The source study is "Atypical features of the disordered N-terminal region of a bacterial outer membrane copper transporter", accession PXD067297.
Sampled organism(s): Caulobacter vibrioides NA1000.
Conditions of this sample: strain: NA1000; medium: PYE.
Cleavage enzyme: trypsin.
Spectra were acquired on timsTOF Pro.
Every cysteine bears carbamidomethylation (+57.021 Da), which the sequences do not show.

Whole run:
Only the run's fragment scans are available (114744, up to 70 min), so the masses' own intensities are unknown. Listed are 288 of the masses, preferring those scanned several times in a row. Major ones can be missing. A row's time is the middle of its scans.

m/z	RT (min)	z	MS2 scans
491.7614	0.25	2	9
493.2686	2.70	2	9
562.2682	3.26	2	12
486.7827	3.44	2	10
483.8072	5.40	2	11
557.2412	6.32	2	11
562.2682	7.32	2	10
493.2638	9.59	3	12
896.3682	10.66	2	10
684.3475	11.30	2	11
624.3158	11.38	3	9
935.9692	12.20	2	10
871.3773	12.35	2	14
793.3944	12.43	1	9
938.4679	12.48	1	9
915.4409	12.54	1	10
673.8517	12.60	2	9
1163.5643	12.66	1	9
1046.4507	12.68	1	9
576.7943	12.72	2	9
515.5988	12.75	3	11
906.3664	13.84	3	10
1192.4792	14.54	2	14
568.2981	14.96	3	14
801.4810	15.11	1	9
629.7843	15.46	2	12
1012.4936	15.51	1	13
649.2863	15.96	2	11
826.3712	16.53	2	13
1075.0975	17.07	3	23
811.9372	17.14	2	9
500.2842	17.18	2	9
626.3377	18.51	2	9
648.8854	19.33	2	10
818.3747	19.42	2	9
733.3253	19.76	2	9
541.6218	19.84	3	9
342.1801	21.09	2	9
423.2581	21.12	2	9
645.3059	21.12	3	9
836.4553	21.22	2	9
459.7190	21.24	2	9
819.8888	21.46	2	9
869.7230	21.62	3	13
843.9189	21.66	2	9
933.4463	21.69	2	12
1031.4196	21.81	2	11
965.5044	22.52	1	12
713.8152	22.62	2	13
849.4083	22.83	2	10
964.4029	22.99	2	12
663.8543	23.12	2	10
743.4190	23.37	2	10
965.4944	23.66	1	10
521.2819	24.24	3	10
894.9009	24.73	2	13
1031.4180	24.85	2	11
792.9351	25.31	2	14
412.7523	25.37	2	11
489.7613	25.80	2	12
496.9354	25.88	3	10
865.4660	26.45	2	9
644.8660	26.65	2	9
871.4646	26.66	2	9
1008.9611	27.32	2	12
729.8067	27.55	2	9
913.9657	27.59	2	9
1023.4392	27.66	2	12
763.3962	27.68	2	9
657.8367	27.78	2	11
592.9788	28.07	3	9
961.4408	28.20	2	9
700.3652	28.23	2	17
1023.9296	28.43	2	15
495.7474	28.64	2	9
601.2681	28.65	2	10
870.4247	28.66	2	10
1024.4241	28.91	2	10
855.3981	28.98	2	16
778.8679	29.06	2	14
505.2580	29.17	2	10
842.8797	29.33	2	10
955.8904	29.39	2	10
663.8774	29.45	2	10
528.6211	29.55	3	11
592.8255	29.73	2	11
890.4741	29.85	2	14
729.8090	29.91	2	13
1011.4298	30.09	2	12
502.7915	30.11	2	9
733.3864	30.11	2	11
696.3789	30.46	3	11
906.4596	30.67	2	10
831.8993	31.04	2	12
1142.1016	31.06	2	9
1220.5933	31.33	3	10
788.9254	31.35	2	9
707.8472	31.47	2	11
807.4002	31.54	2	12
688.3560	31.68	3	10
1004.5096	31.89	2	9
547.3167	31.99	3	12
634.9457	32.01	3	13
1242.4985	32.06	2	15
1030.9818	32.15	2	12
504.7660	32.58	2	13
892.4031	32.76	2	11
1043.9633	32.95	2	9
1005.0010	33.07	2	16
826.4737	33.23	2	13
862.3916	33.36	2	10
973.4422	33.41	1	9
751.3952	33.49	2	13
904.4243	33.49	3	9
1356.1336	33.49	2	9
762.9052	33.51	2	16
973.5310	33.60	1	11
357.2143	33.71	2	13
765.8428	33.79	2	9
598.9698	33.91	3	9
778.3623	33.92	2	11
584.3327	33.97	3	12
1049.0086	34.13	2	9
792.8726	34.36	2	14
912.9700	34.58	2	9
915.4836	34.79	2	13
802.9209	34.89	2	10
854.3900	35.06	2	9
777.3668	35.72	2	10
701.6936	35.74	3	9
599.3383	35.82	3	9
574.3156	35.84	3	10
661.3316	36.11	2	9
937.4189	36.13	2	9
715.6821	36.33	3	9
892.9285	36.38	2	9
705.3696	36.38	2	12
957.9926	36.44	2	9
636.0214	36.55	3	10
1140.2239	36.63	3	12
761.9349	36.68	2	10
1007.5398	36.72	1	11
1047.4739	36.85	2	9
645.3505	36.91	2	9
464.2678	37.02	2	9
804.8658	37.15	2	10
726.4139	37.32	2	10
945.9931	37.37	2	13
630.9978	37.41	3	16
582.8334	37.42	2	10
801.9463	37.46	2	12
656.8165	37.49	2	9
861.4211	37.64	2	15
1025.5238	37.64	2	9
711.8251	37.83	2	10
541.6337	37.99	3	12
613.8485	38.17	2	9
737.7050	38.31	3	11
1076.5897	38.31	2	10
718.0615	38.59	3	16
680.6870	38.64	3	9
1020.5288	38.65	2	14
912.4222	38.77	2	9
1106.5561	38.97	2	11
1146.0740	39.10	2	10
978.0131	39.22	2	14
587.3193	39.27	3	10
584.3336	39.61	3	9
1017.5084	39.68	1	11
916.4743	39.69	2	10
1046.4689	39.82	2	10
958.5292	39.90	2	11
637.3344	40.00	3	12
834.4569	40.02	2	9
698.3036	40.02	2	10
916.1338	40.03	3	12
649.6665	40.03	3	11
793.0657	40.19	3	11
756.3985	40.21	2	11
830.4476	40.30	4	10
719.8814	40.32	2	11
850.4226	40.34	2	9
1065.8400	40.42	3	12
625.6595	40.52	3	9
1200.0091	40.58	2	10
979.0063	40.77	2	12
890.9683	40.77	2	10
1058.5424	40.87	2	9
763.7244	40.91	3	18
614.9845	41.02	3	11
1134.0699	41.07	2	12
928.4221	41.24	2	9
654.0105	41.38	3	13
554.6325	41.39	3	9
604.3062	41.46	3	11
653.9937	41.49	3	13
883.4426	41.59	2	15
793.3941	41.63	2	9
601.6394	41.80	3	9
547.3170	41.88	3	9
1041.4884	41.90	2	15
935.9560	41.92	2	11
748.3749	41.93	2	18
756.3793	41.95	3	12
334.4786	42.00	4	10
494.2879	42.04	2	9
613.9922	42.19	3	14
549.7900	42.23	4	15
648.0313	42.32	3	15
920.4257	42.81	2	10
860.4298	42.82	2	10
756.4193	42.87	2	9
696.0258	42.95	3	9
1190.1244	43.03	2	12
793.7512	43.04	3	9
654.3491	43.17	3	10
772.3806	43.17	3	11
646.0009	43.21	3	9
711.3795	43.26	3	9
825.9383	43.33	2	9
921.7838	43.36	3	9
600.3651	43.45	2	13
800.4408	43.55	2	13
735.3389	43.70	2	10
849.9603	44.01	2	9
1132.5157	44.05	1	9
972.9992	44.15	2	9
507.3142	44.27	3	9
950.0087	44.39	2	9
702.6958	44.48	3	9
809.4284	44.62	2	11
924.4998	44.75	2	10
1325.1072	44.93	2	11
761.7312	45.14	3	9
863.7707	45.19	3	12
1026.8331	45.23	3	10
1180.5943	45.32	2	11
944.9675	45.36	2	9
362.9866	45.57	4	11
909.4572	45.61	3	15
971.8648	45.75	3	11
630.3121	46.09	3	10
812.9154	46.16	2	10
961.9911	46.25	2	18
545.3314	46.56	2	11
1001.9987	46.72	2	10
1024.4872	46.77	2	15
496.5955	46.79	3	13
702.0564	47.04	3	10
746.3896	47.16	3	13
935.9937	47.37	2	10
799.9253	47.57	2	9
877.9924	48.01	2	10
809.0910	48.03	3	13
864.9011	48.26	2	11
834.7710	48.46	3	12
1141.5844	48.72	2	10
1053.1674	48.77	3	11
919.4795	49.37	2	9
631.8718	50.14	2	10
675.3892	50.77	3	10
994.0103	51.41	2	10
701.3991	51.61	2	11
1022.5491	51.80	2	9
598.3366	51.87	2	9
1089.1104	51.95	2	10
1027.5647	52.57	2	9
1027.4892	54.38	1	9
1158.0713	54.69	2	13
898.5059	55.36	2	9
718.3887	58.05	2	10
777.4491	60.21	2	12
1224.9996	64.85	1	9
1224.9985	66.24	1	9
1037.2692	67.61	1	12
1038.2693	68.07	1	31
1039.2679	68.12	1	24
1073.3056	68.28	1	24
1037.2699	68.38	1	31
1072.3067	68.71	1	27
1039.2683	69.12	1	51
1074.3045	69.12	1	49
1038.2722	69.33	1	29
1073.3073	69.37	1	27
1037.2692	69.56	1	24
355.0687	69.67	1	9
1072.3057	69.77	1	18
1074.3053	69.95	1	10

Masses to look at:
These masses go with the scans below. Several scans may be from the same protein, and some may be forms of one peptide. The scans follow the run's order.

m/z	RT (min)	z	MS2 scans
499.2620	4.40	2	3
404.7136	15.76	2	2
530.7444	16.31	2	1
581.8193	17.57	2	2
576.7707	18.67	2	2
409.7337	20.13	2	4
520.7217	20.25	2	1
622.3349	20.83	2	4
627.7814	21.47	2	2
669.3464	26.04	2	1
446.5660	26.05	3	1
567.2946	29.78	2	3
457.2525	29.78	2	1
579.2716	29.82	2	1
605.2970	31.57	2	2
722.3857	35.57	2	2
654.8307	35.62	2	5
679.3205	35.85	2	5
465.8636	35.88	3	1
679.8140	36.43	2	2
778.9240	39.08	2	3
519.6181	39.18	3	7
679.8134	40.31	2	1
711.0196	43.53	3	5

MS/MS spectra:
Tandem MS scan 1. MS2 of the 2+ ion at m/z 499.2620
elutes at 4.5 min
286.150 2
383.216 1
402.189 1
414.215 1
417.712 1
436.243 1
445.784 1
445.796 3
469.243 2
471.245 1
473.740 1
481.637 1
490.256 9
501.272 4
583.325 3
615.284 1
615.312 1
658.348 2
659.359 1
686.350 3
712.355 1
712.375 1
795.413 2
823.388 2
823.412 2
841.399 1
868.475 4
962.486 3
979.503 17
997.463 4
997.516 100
Leading candidate: EREISAHR
Confidence: confident, 99%
Runners-up: none found
From: Citrate synthase (CCNA_01983, A0A0H3C985)
Fragment assignments:
- b2, 286.150
- y3, 383.216
- precursor-H2O(2+), 490.256
- y5, 583.325
- b5, 615.312
- b6, 686.350
- y6, 712.375
- a7, 795.413
- b7, 823.412
- y7, 868.475
- precursor, 997.516

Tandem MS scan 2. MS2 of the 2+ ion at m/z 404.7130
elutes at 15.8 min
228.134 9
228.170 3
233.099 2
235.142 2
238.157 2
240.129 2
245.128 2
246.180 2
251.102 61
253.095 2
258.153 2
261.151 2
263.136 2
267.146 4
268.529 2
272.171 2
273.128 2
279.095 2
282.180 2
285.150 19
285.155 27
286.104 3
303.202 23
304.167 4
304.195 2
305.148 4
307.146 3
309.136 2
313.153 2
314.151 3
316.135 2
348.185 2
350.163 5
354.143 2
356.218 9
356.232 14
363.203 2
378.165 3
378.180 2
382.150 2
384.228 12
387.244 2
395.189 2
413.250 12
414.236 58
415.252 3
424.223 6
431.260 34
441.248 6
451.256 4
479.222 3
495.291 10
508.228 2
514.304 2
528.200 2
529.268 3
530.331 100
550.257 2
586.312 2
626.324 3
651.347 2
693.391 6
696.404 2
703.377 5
Leading candidate: DYVQGVK
Confidence: confident, 99%
Runners-up: none found
From: Citrate synthase (CCNA_01983, A0A0H3C985)
Fragment assignments:
- internal VQ, 228.134
- y2-H2O, 228.170
- internal YV-CO, 235.142
- y2, 246.180
- a2, 251.102
- internal YV, 263.136
- b2, 279.095
- internal VQG, 285.155
- y3, 303.202
- b3, 378.165
- y4-H2O, 413.250
- y4-NH3, 414.236
- y4, 431.260
- y5, 530.331
- y6, 693.391

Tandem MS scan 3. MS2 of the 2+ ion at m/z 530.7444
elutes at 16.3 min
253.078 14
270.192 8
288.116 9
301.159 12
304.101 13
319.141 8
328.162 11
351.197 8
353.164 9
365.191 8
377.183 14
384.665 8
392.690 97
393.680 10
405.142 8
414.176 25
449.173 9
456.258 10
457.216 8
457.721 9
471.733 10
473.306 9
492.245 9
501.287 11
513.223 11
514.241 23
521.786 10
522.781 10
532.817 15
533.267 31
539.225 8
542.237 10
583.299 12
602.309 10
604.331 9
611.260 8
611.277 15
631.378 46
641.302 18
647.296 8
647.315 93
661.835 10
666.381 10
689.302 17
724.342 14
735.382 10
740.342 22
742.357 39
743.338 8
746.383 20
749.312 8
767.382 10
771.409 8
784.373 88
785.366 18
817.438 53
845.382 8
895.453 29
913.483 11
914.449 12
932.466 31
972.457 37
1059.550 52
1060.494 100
Leading candidate: FEHNITYH
Confidence: confident, 99%
Runners-up: none found
From: Citrate synthase (CCNA_01983, A0A0H3C985)
Fragment assignments:
- y2, 319.141
- internal HNI, 365.191
- y6(2+), 392.690
- b3, 414.176
- y7(2+), 457.216
- y7(2+) M+1, 457.721
- internal NITY, 492.245
- y4, 533.267
- b5, 641.302
- y5, 647.315
- b6-H2O, 724.342
- b6, 742.357
- y6, 784.373

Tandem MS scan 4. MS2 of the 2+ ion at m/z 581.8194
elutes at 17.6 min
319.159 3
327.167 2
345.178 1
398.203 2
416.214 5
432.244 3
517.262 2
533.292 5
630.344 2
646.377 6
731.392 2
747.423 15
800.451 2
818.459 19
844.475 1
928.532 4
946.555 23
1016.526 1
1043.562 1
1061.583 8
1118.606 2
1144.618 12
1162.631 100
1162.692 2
Leading candidate: TDKATLTIGDK
Confidence: confident, 99%
Runners-up: none found
From: Citrate synthase (CCNA_01983, A0A0H3C985)
Fragment assignments:
- y3, 319.159
- b3-H2O, 327.167
- b3, 345.178
- b4-H2O, 398.203
- b4, 416.214
- y4, 432.244
- b5, 517.262
- y5, 533.292
- b6, 630.344
- y6, 646.377
- b7, 731.392
- y7, 747.423
- y8-H2O, 800.451
- y8, 818.459
- b8, 844.475
- y9, 946.555
- b10, 1016.526
- y10-H2O, 1043.562
- y10, 1061.583
- precursor, 1162.631

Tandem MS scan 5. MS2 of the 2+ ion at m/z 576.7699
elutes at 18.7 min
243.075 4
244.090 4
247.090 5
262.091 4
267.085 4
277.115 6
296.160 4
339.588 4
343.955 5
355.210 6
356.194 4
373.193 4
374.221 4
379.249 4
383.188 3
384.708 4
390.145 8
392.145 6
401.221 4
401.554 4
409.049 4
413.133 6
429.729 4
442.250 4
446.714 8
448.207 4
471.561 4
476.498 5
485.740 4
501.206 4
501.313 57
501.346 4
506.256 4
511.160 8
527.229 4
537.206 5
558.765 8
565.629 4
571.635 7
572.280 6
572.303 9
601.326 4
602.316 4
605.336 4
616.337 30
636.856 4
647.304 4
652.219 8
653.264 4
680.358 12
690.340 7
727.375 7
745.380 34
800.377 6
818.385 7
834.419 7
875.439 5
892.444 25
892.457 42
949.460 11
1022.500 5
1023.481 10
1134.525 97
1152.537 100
Leading candidate: EMFEDPTRK
Confidence: confident, 99%
Runners-up: none found
From: Citrate synthase (CCNA_01983, A0A0H3C985)
Fragment assignments:
- b2-H2O, 243.075
- y6(2+), 373.193
- b3-H2O, 390.145
- internal FED, 392.145
- y4, 501.313
- b4, 537.206
- y5, 616.337
- b5, 652.219
- y6-H2O, 727.375
- y6, 745.380
- y7-NH3, 875.439
- y7, 892.457
- y8, 1023.481

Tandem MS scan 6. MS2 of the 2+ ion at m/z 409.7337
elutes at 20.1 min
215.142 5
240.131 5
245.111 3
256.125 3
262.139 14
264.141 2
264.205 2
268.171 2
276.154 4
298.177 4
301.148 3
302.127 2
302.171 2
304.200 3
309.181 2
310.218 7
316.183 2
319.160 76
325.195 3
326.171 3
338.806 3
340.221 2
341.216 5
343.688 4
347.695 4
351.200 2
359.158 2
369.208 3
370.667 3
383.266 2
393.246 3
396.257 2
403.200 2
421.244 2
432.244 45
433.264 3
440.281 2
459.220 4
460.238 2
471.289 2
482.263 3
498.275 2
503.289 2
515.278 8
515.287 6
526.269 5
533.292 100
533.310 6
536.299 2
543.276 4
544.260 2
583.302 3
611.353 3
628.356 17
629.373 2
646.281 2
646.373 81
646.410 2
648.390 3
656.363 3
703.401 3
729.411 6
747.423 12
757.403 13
Compared with scan 4, the neutral mass is about 344.17 Da lighter. Shared peaks include scan 4's y3, y4, y5, y6 and y7.
Leading candidate: ATLTIGDK
Confidence: confident, 99%
Runners-up: none found
From: Citrate synthase (CCNA_01983, A0A0H3C985)
Fragment assignments:
- y2-NH3, 245.111
- y2, 262.139
- internal TLT-H2O, 298.177
- y3-H2O, 301.148
- internal TLT, 316.183
- y3, 319.160
- b4-H2O, 369.208
- y4, 432.244
- y5-H2O, 515.278
- y5, 533.292
- y6, 646.373
- y7-H2O, 729.411
- y7, 747.423

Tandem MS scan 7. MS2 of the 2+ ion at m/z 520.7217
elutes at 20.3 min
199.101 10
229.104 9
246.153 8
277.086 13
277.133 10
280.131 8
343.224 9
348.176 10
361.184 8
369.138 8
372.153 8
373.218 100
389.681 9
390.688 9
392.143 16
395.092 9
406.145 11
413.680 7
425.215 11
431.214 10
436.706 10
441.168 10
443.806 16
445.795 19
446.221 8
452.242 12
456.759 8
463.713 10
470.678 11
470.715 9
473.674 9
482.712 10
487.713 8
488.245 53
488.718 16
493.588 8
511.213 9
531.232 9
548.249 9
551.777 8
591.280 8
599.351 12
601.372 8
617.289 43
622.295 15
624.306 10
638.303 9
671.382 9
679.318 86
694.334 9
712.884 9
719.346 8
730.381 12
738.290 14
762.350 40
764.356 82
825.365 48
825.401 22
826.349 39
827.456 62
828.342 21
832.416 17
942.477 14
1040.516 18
Leading candidate: EM[Oxidation]FEDPTR
Confidence: confident, 99%
Runners-up: none found
From: Citrate synthase (CCNA_01983, A0A0H3C985)
Fragment assignments:
- b2, 277.086
- y3, 373.218
- internal FED, 392.143
- b3-H2O, 406.145
- y4, 488.245
- y5, 617.289
- y6, 764.356

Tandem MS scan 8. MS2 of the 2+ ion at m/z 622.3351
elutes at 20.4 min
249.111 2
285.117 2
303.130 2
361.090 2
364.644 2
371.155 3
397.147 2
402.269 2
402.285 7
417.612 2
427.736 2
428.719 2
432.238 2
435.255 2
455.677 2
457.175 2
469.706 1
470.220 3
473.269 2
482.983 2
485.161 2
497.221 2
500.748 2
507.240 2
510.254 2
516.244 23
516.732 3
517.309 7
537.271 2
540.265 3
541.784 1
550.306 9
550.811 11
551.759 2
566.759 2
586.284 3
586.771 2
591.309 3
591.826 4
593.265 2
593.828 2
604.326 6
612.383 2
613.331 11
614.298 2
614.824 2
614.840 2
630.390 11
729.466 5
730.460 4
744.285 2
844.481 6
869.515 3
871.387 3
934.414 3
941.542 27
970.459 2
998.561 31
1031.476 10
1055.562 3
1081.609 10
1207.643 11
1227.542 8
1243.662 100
Leading candidate: GSTGPDVIDVRK
Confidence: confident, 99%
Runners-up: none found
From: Citrate synthase (CCNA_01983, A0A0H3C985)
Fragment assignments:
- b4-H2O, 285.117
- b4, 303.130
- internal TGPD, 371.155
- y3, 402.285
- y4, 517.309
- internal PDVID, 540.265
- y10(2+), 550.306
- y10(2+) M+1, 550.811
- y11(2+), 593.828
- y5-H2O, 612.383
- precursor-H2O(2+), 613.331
- y5, 630.390
- y6, 729.466
- y7, 844.481
- y8, 941.542
- y9, 998.561
- y10-H2O, 1081.609
- precursor, 1243.662

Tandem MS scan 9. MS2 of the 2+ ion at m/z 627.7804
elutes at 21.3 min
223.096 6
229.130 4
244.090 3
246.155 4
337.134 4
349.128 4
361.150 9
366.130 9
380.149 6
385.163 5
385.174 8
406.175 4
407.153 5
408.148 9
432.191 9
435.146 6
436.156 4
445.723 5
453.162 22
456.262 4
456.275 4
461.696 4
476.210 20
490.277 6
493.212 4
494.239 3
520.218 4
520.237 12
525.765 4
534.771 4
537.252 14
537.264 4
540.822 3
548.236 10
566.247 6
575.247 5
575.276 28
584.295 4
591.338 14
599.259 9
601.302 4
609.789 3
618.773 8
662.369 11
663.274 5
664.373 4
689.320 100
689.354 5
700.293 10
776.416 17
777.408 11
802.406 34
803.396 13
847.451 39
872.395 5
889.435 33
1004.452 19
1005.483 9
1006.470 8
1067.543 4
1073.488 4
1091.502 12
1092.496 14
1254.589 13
Leading candidate: YSDSINVDDAR
Confidence: confident, 99%
Runners-up: none found
From: Citrate synthase (CCNA_01983, A0A0H3C985)
Fragment assignments:
- y2-NH3, 229.130
- y2, 246.155
- b3, 366.130
- b4-H2O, 435.146
- b4, 453.162
- y4, 476.210
- y10-H2O(2+), 537.252
- b5-H2O, 548.236
- b5, 566.247
- y5, 575.276
- precursor-H2O(2+), 618.773
- b6-NH3, 663.274
- y6, 689.320
- y7, 802.406
- y8-NH3, 872.395
- y8, 889.435
- y9, 1004.452
- y10-H2O, 1073.488
- y10, 1091.502
- y10 M+1, 1092.496

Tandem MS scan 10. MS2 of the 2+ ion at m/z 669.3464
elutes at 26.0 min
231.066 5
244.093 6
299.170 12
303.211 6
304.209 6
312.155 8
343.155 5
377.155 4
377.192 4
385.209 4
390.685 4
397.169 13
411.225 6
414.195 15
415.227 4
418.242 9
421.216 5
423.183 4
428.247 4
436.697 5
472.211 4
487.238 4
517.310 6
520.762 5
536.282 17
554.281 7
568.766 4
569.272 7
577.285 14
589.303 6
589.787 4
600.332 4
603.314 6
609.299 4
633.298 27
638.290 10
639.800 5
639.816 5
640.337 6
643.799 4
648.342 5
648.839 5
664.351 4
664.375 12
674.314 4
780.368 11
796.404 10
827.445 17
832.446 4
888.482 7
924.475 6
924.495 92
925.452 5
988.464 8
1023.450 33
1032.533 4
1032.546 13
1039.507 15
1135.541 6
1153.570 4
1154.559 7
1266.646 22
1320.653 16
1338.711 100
Leading candidate: ALNDPYFVDRK
Confidence: confident, 99%
Runners-up: none found
From: Citrate synthase (CCNA_01983, A0A0H3C985)
Fragment assignments:
- b3, 299.170
- y2, 303.211
- b4-NH3, 397.169
- b4, 414.195
- y3, 418.242
- y4, 517.310
- y9-NH3(2+), 568.766
- y9(2+), 577.285
- y5, 664.375
- b6, 674.314
- y6, 827.445
- y7, 924.495
- y8, 1039.507
- y9-H2O, 1135.541
- y9, 1153.570
- y10, 1266.646

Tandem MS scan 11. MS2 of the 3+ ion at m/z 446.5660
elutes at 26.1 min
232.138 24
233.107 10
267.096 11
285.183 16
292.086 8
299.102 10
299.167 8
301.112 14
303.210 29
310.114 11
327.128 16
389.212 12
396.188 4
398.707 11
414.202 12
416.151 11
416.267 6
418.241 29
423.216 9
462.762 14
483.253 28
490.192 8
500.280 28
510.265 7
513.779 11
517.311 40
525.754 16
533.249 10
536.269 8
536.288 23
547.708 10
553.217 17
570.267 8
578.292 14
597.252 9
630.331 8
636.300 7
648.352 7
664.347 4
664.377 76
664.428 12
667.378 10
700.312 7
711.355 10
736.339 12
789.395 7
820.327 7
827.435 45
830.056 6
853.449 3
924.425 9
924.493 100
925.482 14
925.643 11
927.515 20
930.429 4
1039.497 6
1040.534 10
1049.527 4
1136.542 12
Same neutral mass as scan 10, in a different charge state and at about the same time. The peaks in common include that scan's b3, b4, y2, y3, y4, y5, y6 and y7.
Leading candidate: ALNDPYFVDRK
Confidence: confident, 99%
Runners-up: none found
From: Citrate synthase (CCNA_01983, A0A0H3C985)
Fragment assignments:
- b3, 299.167
- y2, 303.210
- internal NDP, 327.128
- b4-H2O, 396.188
- b4, 414.202
- y3, 418.241
- internal NDPY, 490.192
- y4-NH3, 500.280
- y4, 517.311
- y5, 664.377
- y6, 827.435
- y7, 924.493
- y9-NH3, 1136.542

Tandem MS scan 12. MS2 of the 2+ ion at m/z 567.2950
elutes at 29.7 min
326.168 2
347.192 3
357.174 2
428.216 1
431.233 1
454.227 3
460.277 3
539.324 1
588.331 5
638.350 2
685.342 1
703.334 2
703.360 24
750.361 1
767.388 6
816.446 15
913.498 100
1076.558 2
Leading candidate: GYPIDQLAEK
Confidence: confident, 99%
Runners-up: none found
From: Citrate synthase (CCNA_01983, A0A0H3C985)
Fragment assignments:
- internal PID, 326.168
- y3, 347.192
- internal IDQ, 357.174
- internal DQLA, 428.216
- b4, 431.233
- internal PIDQ, 454.227
- y4, 460.277
- y5, 588.331
- internal PIDQLA, 638.350
- y6-H2O, 685.342
- y6, 703.360
- y7, 816.446
- y8, 913.498
- y9, 1076.558

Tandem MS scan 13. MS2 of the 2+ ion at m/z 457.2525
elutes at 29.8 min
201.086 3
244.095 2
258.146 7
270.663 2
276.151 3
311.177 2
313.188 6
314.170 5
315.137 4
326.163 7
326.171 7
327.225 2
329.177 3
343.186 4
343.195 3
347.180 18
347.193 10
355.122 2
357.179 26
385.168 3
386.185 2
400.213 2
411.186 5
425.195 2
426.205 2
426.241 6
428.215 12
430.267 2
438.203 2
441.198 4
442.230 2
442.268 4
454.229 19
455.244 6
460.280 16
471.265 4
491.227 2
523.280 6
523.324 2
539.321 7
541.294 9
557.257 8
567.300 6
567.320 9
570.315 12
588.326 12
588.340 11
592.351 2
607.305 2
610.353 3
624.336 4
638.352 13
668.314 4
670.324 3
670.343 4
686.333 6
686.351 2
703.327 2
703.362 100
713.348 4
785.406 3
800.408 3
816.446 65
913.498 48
Relative to scan 12, this peptide measures about 220.08 Da lighter. The peaks in common include scan 12's y3, y4, y5, y6 and y7.
Leading candidate: PIDQLAEK
Confidence: confident, 99%
Runners-up: none found
From: Citrate synthase (CCNA_01983, A0A0H3C985)
Fragment assignments:
- internal AE, 201.086
- internal DQ, 244.095
- y2-H2O, 258.146
- y2, 276.151
- internal QLA, 313.188
- internal LAE, 314.170
- b3, 326.171
- y3-H2O, 329.177
- y3, 347.193
- internal IDQ, 357.179
- y7-NH3(2+), 400.213
- internal DQLA, 428.215
- internal QLAE, 442.230
- y4-H2O, 442.268
- b4, 454.229
- y4, 460.280
- a5, 539.321
- b5, 567.320
- y5, 588.340
- a6, 610.353
- b6, 638.352
- y6-NH3, 686.333
- y6, 703.362
- y7, 816.446
- precursor, 913.498

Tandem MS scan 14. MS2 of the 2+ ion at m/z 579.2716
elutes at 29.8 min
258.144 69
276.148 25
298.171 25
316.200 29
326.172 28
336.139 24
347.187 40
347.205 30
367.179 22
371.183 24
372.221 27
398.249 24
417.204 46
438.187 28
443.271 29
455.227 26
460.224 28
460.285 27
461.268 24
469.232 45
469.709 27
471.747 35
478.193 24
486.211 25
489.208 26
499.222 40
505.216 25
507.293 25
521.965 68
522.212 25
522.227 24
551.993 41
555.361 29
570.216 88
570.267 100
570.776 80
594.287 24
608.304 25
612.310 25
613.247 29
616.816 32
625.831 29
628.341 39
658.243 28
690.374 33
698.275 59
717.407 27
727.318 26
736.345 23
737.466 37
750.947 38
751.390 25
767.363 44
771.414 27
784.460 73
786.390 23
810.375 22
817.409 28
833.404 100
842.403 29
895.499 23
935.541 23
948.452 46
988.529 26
Compared with scan 12, this peptide measures about 23.95 Da heavier. Shared peaks include scan 12's y3 and y4. Moved by the same mass: that scan's y6 to 727.318.
Leading candidate: GYPIDQLAEK plus an aluminium ion in place of three protons (+23.958 Da), site not determined
Confidence: probable, 90%
Runners-up: none found
From: Citrate synthase (CCNA_01983, A0A0H3C985)
Fragment assignments:
- y2-H2O, 258.144
- y3, 347.187
- y8-H2O(2+), 460.224
- y4, 460.285
- y8(2+), 469.232
- b5, 570.216
- precursor-H2O(2+), 570.267
- b6, 698.275
- y6, 727.318

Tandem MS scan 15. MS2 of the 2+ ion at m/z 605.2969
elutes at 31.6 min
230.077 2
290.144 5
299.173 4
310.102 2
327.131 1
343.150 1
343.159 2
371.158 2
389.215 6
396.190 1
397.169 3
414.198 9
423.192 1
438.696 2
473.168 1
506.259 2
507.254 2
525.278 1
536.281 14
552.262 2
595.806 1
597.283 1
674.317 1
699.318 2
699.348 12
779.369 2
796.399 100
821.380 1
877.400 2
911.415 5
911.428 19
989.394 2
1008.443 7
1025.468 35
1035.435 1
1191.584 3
Against scan 11, this peptide measures about 128.10 Da lighter. The peaks in common include scan 11's b3 and b4. Moved by the same mass: that scan's y3 to 290.144 (y2 here), y4 to 389.215 (y3 here), y5 to 536.281 (y4 here), y6 to 699.348 (y5 here), y7 to 796.399 (y6 here).
Leading candidate: ALNDPYFVDR
Confidence: confident, 99%
Runners-up: none found
From: Citrate synthase (CCNA_01983, A0A0H3C985)
Fragment assignments:
- internal ND, 230.077
- y2, 290.144
- b3, 299.173
- internal NDP, 327.131
- internal LND, 343.159
- y3, 389.215
- b4-H2O, 396.190
- b4-NH3, 397.169
- b4, 414.198
- y4, 536.281
- b6, 674.317
- y5, 699.348
- y6-NH3, 779.369
- y6, 796.399
- b7, 821.380
- y7, 911.428
- y8-NH3, 1008.443
- y8, 1025.468

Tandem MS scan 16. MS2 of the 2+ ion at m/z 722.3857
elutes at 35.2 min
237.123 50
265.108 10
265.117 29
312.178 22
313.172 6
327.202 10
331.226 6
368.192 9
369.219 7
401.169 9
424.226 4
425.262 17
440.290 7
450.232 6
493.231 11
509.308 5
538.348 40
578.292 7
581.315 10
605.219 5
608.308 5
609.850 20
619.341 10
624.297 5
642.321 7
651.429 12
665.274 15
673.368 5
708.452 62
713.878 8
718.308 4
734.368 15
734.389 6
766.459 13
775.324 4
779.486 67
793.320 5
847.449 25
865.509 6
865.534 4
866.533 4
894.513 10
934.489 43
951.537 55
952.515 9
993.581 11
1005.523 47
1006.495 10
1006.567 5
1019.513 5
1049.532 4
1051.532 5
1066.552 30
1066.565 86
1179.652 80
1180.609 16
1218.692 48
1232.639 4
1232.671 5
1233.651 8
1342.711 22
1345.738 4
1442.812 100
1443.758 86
Leading candidate: TYIDGDAGILLHR
Confidence: confident, 99%
Runners-up: none found
From: Citrate synthase (CCNA_01983, A0A0H3C985)
Fragment assignments:
- a2, 237.123
- b2, 265.117
- y2, 312.178
- internal IDGD, 401.169
- y3, 425.262
- b4, 493.231
- y4, 538.348
- y11-H2O(2+), 581.315
- y5, 651.429
- b6, 665.274
- y6, 708.452
- precursor-NH3(2+), 713.878
- b7-H2O, 718.308
- b8-H2O, 775.324
- y7, 779.486
- y8, 894.513
- y9, 951.537
- b10, 1019.513
- y10-NH3, 1049.532
- y10, 1066.565
- y11, 1179.652
- y12, 1342.711
- precursor, 1443.758

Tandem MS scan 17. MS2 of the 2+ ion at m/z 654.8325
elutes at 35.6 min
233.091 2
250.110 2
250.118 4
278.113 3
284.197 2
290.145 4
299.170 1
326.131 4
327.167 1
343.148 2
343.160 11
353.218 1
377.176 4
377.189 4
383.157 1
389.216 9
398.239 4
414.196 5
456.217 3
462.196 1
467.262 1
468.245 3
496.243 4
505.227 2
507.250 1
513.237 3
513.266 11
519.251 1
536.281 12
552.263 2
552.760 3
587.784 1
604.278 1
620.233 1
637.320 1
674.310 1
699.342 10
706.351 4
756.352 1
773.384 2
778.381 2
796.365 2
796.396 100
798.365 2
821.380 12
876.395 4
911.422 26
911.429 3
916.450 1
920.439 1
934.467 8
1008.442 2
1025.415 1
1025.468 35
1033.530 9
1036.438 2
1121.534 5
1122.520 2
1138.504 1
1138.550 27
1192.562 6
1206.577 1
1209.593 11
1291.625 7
Relative to scan 15, the neutral mass is about 99.07 Da heavier. Shared peaks include that scan's y2, y3, y4, y5, y6, y7 and y8. Moved by the same mass: scan 15's b3 to 398.239 (b4 here), b4 to 513.266 (b5 here), b6 to 773.384 (b7 here), b7 to 920.439 (b8 here).
Leading candidate: VALNDPYFVDR
Confidence: confident, 99%
Runners-up: none found
From: Citrate synthase (CCNA_01983, A0A0H3C985)
Fragment assignments:
- b3, 284.197
- y2, 290.145
- internal ALN, 299.170
- internal LND, 343.160
- y3, 389.216
- b4, 398.239
- internal ALND, 414.196
- y7(2+), 456.217
- b5-NH3, 496.243
- y8(2+), 513.237
- b5, 513.266
- y4-NH3, 519.251
- y4, 536.281
- y5, 699.342
- b7-NH3, 756.352
- b7, 773.384
- y6-H2O, 778.381
- y6, 796.396
- y7, 911.429
- b8, 920.439
- y8-NH3, 1008.442
- y8, 1025.468
- y9-NH3, 1121.534
- y9, 1138.550
- y10-NH3, 1192.562
- y10, 1209.593
Apparently also in the isolation window: NYVIDTVEMAR (2+, m/z 655.82): b2 278.113, y6 706.351, y7 821.380, y8 934.467, y9 1033.530

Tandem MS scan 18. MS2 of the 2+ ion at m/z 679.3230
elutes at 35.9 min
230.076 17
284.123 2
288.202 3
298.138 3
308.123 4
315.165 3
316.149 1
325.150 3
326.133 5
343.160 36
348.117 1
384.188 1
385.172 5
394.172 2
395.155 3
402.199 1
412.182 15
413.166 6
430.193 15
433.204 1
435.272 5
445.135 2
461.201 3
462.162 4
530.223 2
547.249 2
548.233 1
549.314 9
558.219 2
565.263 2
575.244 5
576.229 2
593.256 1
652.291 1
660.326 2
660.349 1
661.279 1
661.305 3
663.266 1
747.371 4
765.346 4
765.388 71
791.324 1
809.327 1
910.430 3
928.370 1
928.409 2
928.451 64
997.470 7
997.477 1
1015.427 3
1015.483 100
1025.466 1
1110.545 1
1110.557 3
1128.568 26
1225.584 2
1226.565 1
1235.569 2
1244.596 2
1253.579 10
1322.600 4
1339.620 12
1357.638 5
Leading candidate: NDLSYSENFLR
Confidence: confident, 99%
Runners-up: none found
From: Citrate synthase (CCNA_01983, A0A0H3C985)
Fragment assignments:
- b2, 230.076
- y2, 288.202
- internal DLS-H2O, 298.138
- a3, 315.165
- internal DLS, 316.149
- b3-H2O, 325.150
- b3-NH3, 326.133
- b3, 343.160
- a4, 402.199
- b4-H2O, 412.182
- b4-NH3, 413.166
- b4, 430.193
- y3, 435.272
- y4, 549.314
- a5, 565.263
- b5-H2O, 575.244
- b5-NH3, 576.229
- b5, 593.256
- y5-H2O, 660.349
- b6-NH3, 663.266
- y6-H2O, 747.371
- y6, 765.388
- b7-H2O, 791.324
- b7, 809.327
- y7, 928.451
- y8-H2O, 997.477
- y8, 1015.483
- y9-H2O, 1110.557
- y9, 1128.568
- y10-H2O, 1225.584
- y10-NH3, 1226.565
- precursor, 1357.638

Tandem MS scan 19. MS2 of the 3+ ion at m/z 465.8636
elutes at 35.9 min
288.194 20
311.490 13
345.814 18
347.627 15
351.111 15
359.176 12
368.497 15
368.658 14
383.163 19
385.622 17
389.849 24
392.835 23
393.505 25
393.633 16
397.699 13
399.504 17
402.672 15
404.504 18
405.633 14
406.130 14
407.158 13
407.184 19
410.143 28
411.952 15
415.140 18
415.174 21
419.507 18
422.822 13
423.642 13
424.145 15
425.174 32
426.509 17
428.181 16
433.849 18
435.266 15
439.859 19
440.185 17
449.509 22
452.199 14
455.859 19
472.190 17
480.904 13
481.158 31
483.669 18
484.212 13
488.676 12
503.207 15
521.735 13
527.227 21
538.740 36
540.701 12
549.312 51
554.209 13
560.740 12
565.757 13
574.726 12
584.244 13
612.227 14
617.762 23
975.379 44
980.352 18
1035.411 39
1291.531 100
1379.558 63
Leading candidate: no confident match

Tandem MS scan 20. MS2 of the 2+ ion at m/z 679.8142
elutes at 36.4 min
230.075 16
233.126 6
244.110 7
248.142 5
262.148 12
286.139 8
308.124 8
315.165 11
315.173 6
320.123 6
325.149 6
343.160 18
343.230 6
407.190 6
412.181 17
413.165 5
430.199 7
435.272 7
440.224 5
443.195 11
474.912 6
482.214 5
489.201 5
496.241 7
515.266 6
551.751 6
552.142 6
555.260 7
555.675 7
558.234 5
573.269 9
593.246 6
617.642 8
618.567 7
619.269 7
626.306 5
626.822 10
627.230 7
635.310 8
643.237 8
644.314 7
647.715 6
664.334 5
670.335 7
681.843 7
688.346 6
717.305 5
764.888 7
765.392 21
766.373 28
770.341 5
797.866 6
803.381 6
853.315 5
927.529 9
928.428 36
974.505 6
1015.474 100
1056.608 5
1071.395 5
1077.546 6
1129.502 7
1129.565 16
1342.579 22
Against scan 18, the neutral mass is about 0.98 Da heavier. Shared peaks include scan 18's b2, b3, b4, b5 and y3. Moved by the same mass: scan 18's y6 to 766.373, y9 to 1129.565.
Leading candidate: NDLSYSEN[Deamidated]FLR
Confidence: probable, 90%
Runners-up: NDLSYSENFLR with an M+1 precursor [unlikely, 5%]
The 1 Da shift has two readings: isotope or deamidation.
From: Citrate synthase (CCNA_01983, A0A0H3C985)
Fragment assignments, assuming the first:
- b2, 230.075
- a3, 315.165
- b3-H2O, 325.149
- b3, 343.160
- b4-H2O, 412.181
- b4-NH3, 413.165
- b4, 430.199
- y3, 435.272
- b5, 593.246
- y6, 766.373
- y9, 1129.565

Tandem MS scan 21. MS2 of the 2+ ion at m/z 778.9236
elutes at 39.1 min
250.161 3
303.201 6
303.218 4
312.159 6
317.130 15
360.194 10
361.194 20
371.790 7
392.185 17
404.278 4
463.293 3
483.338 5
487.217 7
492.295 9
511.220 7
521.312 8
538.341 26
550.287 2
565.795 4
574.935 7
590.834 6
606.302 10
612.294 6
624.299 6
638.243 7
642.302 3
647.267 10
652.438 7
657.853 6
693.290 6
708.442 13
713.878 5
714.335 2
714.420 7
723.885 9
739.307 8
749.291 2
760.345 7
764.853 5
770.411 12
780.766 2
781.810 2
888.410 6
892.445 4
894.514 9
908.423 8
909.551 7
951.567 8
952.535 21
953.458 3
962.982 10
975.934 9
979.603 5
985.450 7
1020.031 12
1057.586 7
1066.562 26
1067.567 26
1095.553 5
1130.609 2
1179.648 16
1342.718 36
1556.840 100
Compared with scan 16, this peptide measures about 113.08 Da heavier. Shared peaks include scan 16's y4, y6, y8, y10, y11 and y12. Shifted by that mass: scan 16's b4 to 606.302 (b5 here).
Leading candidate: ITYIDGDAGILLHR
Confidence: confident, 99%
Runners-up: none found
From: Citrate synthase (CCNA_01983, A0A0H3C985)
Fragment assignments:
- b3-H2O, 360.194
- y4-NH3, 521.312
- y4, 538.341
- b5, 606.302
- y6, 708.442
- y13-NH3(2+), 713.878
- b7-H2O, 760.345
- precursor-NH3(2+), 770.411
- b9-H2O, 888.410
- y8, 894.514
- y10, 1066.562
- y10 M+1, 1067.567
- y11, 1179.648
- y12, 1342.718
- precursor, 1556.840

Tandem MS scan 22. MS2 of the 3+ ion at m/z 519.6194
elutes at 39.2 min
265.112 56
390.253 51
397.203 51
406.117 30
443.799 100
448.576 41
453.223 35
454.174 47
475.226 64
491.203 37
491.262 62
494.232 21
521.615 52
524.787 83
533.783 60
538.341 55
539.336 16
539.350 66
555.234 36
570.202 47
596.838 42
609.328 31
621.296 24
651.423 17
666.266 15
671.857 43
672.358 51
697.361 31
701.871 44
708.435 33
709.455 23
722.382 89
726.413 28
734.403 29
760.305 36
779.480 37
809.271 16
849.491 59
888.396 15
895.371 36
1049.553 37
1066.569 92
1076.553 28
Relative to scan 16, this peptide measures about 113.08 Da heavier. Shared peaks include that scan's y4, y5, y7 and y10.
Leading candidate: ITYIDGDAGILLHR
Confidence: probable, 90%
Runners-up: none found
From: Citrate synthase (CCNA_01983, A0A0H3C985)
Fragment assignments:
- y7(2+), 390.253
- y10-H2O(2+), 524.787
- y10(2+), 533.783
- y4, 538.341
- y5, 651.423
- y12(2+), 671.857
- y12(2+) M+1, 672.358
- y13(2+), 722.382
- y7, 779.480
- b9-H2O, 888.396
- y10-NH3, 1049.553
- y10, 1066.569

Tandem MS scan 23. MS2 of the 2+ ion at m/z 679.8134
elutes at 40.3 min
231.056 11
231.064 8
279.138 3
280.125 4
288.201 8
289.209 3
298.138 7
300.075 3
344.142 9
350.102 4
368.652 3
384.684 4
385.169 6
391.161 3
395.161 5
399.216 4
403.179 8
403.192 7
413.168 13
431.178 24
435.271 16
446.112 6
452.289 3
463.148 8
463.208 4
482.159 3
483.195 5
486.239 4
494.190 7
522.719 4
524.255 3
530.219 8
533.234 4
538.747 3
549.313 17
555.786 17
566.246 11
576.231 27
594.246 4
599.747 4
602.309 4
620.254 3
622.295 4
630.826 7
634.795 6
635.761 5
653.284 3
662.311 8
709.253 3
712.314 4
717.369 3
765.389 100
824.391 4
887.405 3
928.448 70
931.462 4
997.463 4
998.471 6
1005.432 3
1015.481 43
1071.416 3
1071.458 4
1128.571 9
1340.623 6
Compared with scan 18, the neutral mass is about 0.98 Da heavier. The peaks in common include scan 18's y2, y3, y4, y6, y7, y8 and y9. Moved by the same mass: scan 18's b2 to 231.064, b3 to 344.142, b4 to 431.178, b5 to 594.246.
Leading candidate: N[Deamidated]DLSYSENFLR
Confidence: confident, 99%
Runners-up: none found
From: Citrate synthase (CCNA_01983, A0A0H3C985)
Fragment assignments:
- b2, 231.064
- y2, 288.201
- b3, 344.142
- internal ENF, 391.161
- a4, 403.179
- b4-H2O, 413.168
- b4, 431.178
- y3, 435.271
- internal YSEN, 494.190
- y4, 549.313
- y9-H2O(2+), 555.786
- a5, 566.246
- b5-H2O, 576.231
- b5, 594.246
- y10(2+), 622.295
- y6, 765.389
- y7, 928.448
- y8-H2O, 997.463
- y8-NH3, 998.471
- y8, 1015.481
- b9, 1071.416
- y9, 1128.571

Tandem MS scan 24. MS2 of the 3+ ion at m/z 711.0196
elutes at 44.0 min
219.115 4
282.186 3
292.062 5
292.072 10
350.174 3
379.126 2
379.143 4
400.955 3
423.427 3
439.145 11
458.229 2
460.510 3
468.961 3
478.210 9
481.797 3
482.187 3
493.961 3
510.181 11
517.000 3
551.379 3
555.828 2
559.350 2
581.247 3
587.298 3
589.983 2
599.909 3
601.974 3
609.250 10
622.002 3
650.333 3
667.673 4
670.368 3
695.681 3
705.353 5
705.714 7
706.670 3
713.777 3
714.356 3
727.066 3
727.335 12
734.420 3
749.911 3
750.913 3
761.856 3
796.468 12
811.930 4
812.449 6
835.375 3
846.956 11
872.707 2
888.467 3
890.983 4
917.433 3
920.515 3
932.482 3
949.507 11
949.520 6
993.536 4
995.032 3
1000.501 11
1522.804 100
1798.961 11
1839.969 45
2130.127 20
Leading candidate: MCFAVPAEDWKPNPVLTR
Confidence: probable, 90%
Runners-up: none found
From: Citrate synthase (CCNA_01983, A0A0H3C985)
Fragment assignments:
- internal CFA, 379.143
- b3, 439.145
- internal CFAV, 478.210
- a4, 482.187
- b4, 510.181
- y9(2+), 555.828
- b5, 609.250
- internal PAEDWK, 727.335
- y7, 796.468
- y15(2+), 846.956
- y17(2+), 1000.501
- y13, 1522.804
- y16, 1839.969

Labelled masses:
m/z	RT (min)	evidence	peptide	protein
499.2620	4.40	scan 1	EREISAHR	Citrate synthase (A0A0H3C985)
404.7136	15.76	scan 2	DYVQGVK	Citrate synthase (A0A0H3C985)
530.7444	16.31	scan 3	FEHNITYH	Citrate synthase (A0A0H3C985)
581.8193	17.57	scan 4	TDKATLTIGDK	Citrate synthase (A0A0H3C985)
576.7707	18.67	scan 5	EMFEDPTRK	Citrate synthase (A0A0H3C985)
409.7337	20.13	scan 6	ATLTIGDK	Citrate synthase (A0A0H3C985)
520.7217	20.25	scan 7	EM[Oxidation]FEDPTR	Citrate synthase (A0A0H3C985)
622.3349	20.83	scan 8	GSTGPDVIDVRK	Citrate synthase (A0A0H3C985)
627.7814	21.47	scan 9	YSDSINVDDAR	Citrate synthase (A0A0H3C985)
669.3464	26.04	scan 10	ALNDPYFVDRK	Citrate synthase (A0A0H3C985)
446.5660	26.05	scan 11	ALNDPYFVDRK	Citrate synthase (A0A0H3C985)
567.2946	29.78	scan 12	GYPIDQLAEK	Citrate synthase (A0A0H3C985)
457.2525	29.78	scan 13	PIDQLAEK	Citrate synthase (A0A0H3C985)
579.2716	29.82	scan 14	GYPIDQLAEK with an aluminium ion in place of three protons (+23.958 Da); the site is not settled	Citrate synthase (A0A0H3C985)
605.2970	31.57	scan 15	ALNDPYFVDR	Citrate synthase (A0A0H3C985)
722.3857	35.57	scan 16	TYIDGDAGILLHR	Citrate synthase (A0A0H3C985)
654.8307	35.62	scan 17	VALNDPYFVDR	Citrate synthase (A0A0H3C985)
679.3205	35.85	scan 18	NDLSYSENFLR	Citrate synthase (A0A0H3C985)
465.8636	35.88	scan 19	unknown	-
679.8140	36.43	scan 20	NDLSYSEN[Deamidated]FLR	Citrate synthase (A0A0H3C985)
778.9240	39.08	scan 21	ITYIDGDAGILLHR	Citrate synthase (A0A0H3C985)
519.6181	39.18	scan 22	ITYIDGDAGILLHR	Citrate synthase (A0A0H3C985)
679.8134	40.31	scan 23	N[Deamidated]DLSYSENFLR	Citrate synthase (A0A0H3C985)
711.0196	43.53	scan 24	MCFAVPAEDWKPNPVLTR	Citrate synthase (A0A0H3C985)

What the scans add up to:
- Scans 1, 2, 3, 4, 5, 6, 7, 8, 9, 10, 11, 12, 13, 14, 15, 16, 17, 18, 20, 21, 22, 23 and 24: 18 peptides of Citrate synthase (CCNA_01983, A0A0H3C985). These scans cover residues 2-12, 21-32, 56-79, 103-110, 145-163, 189-217, 286-292, 344-355 and 396-404 of its 426 residues.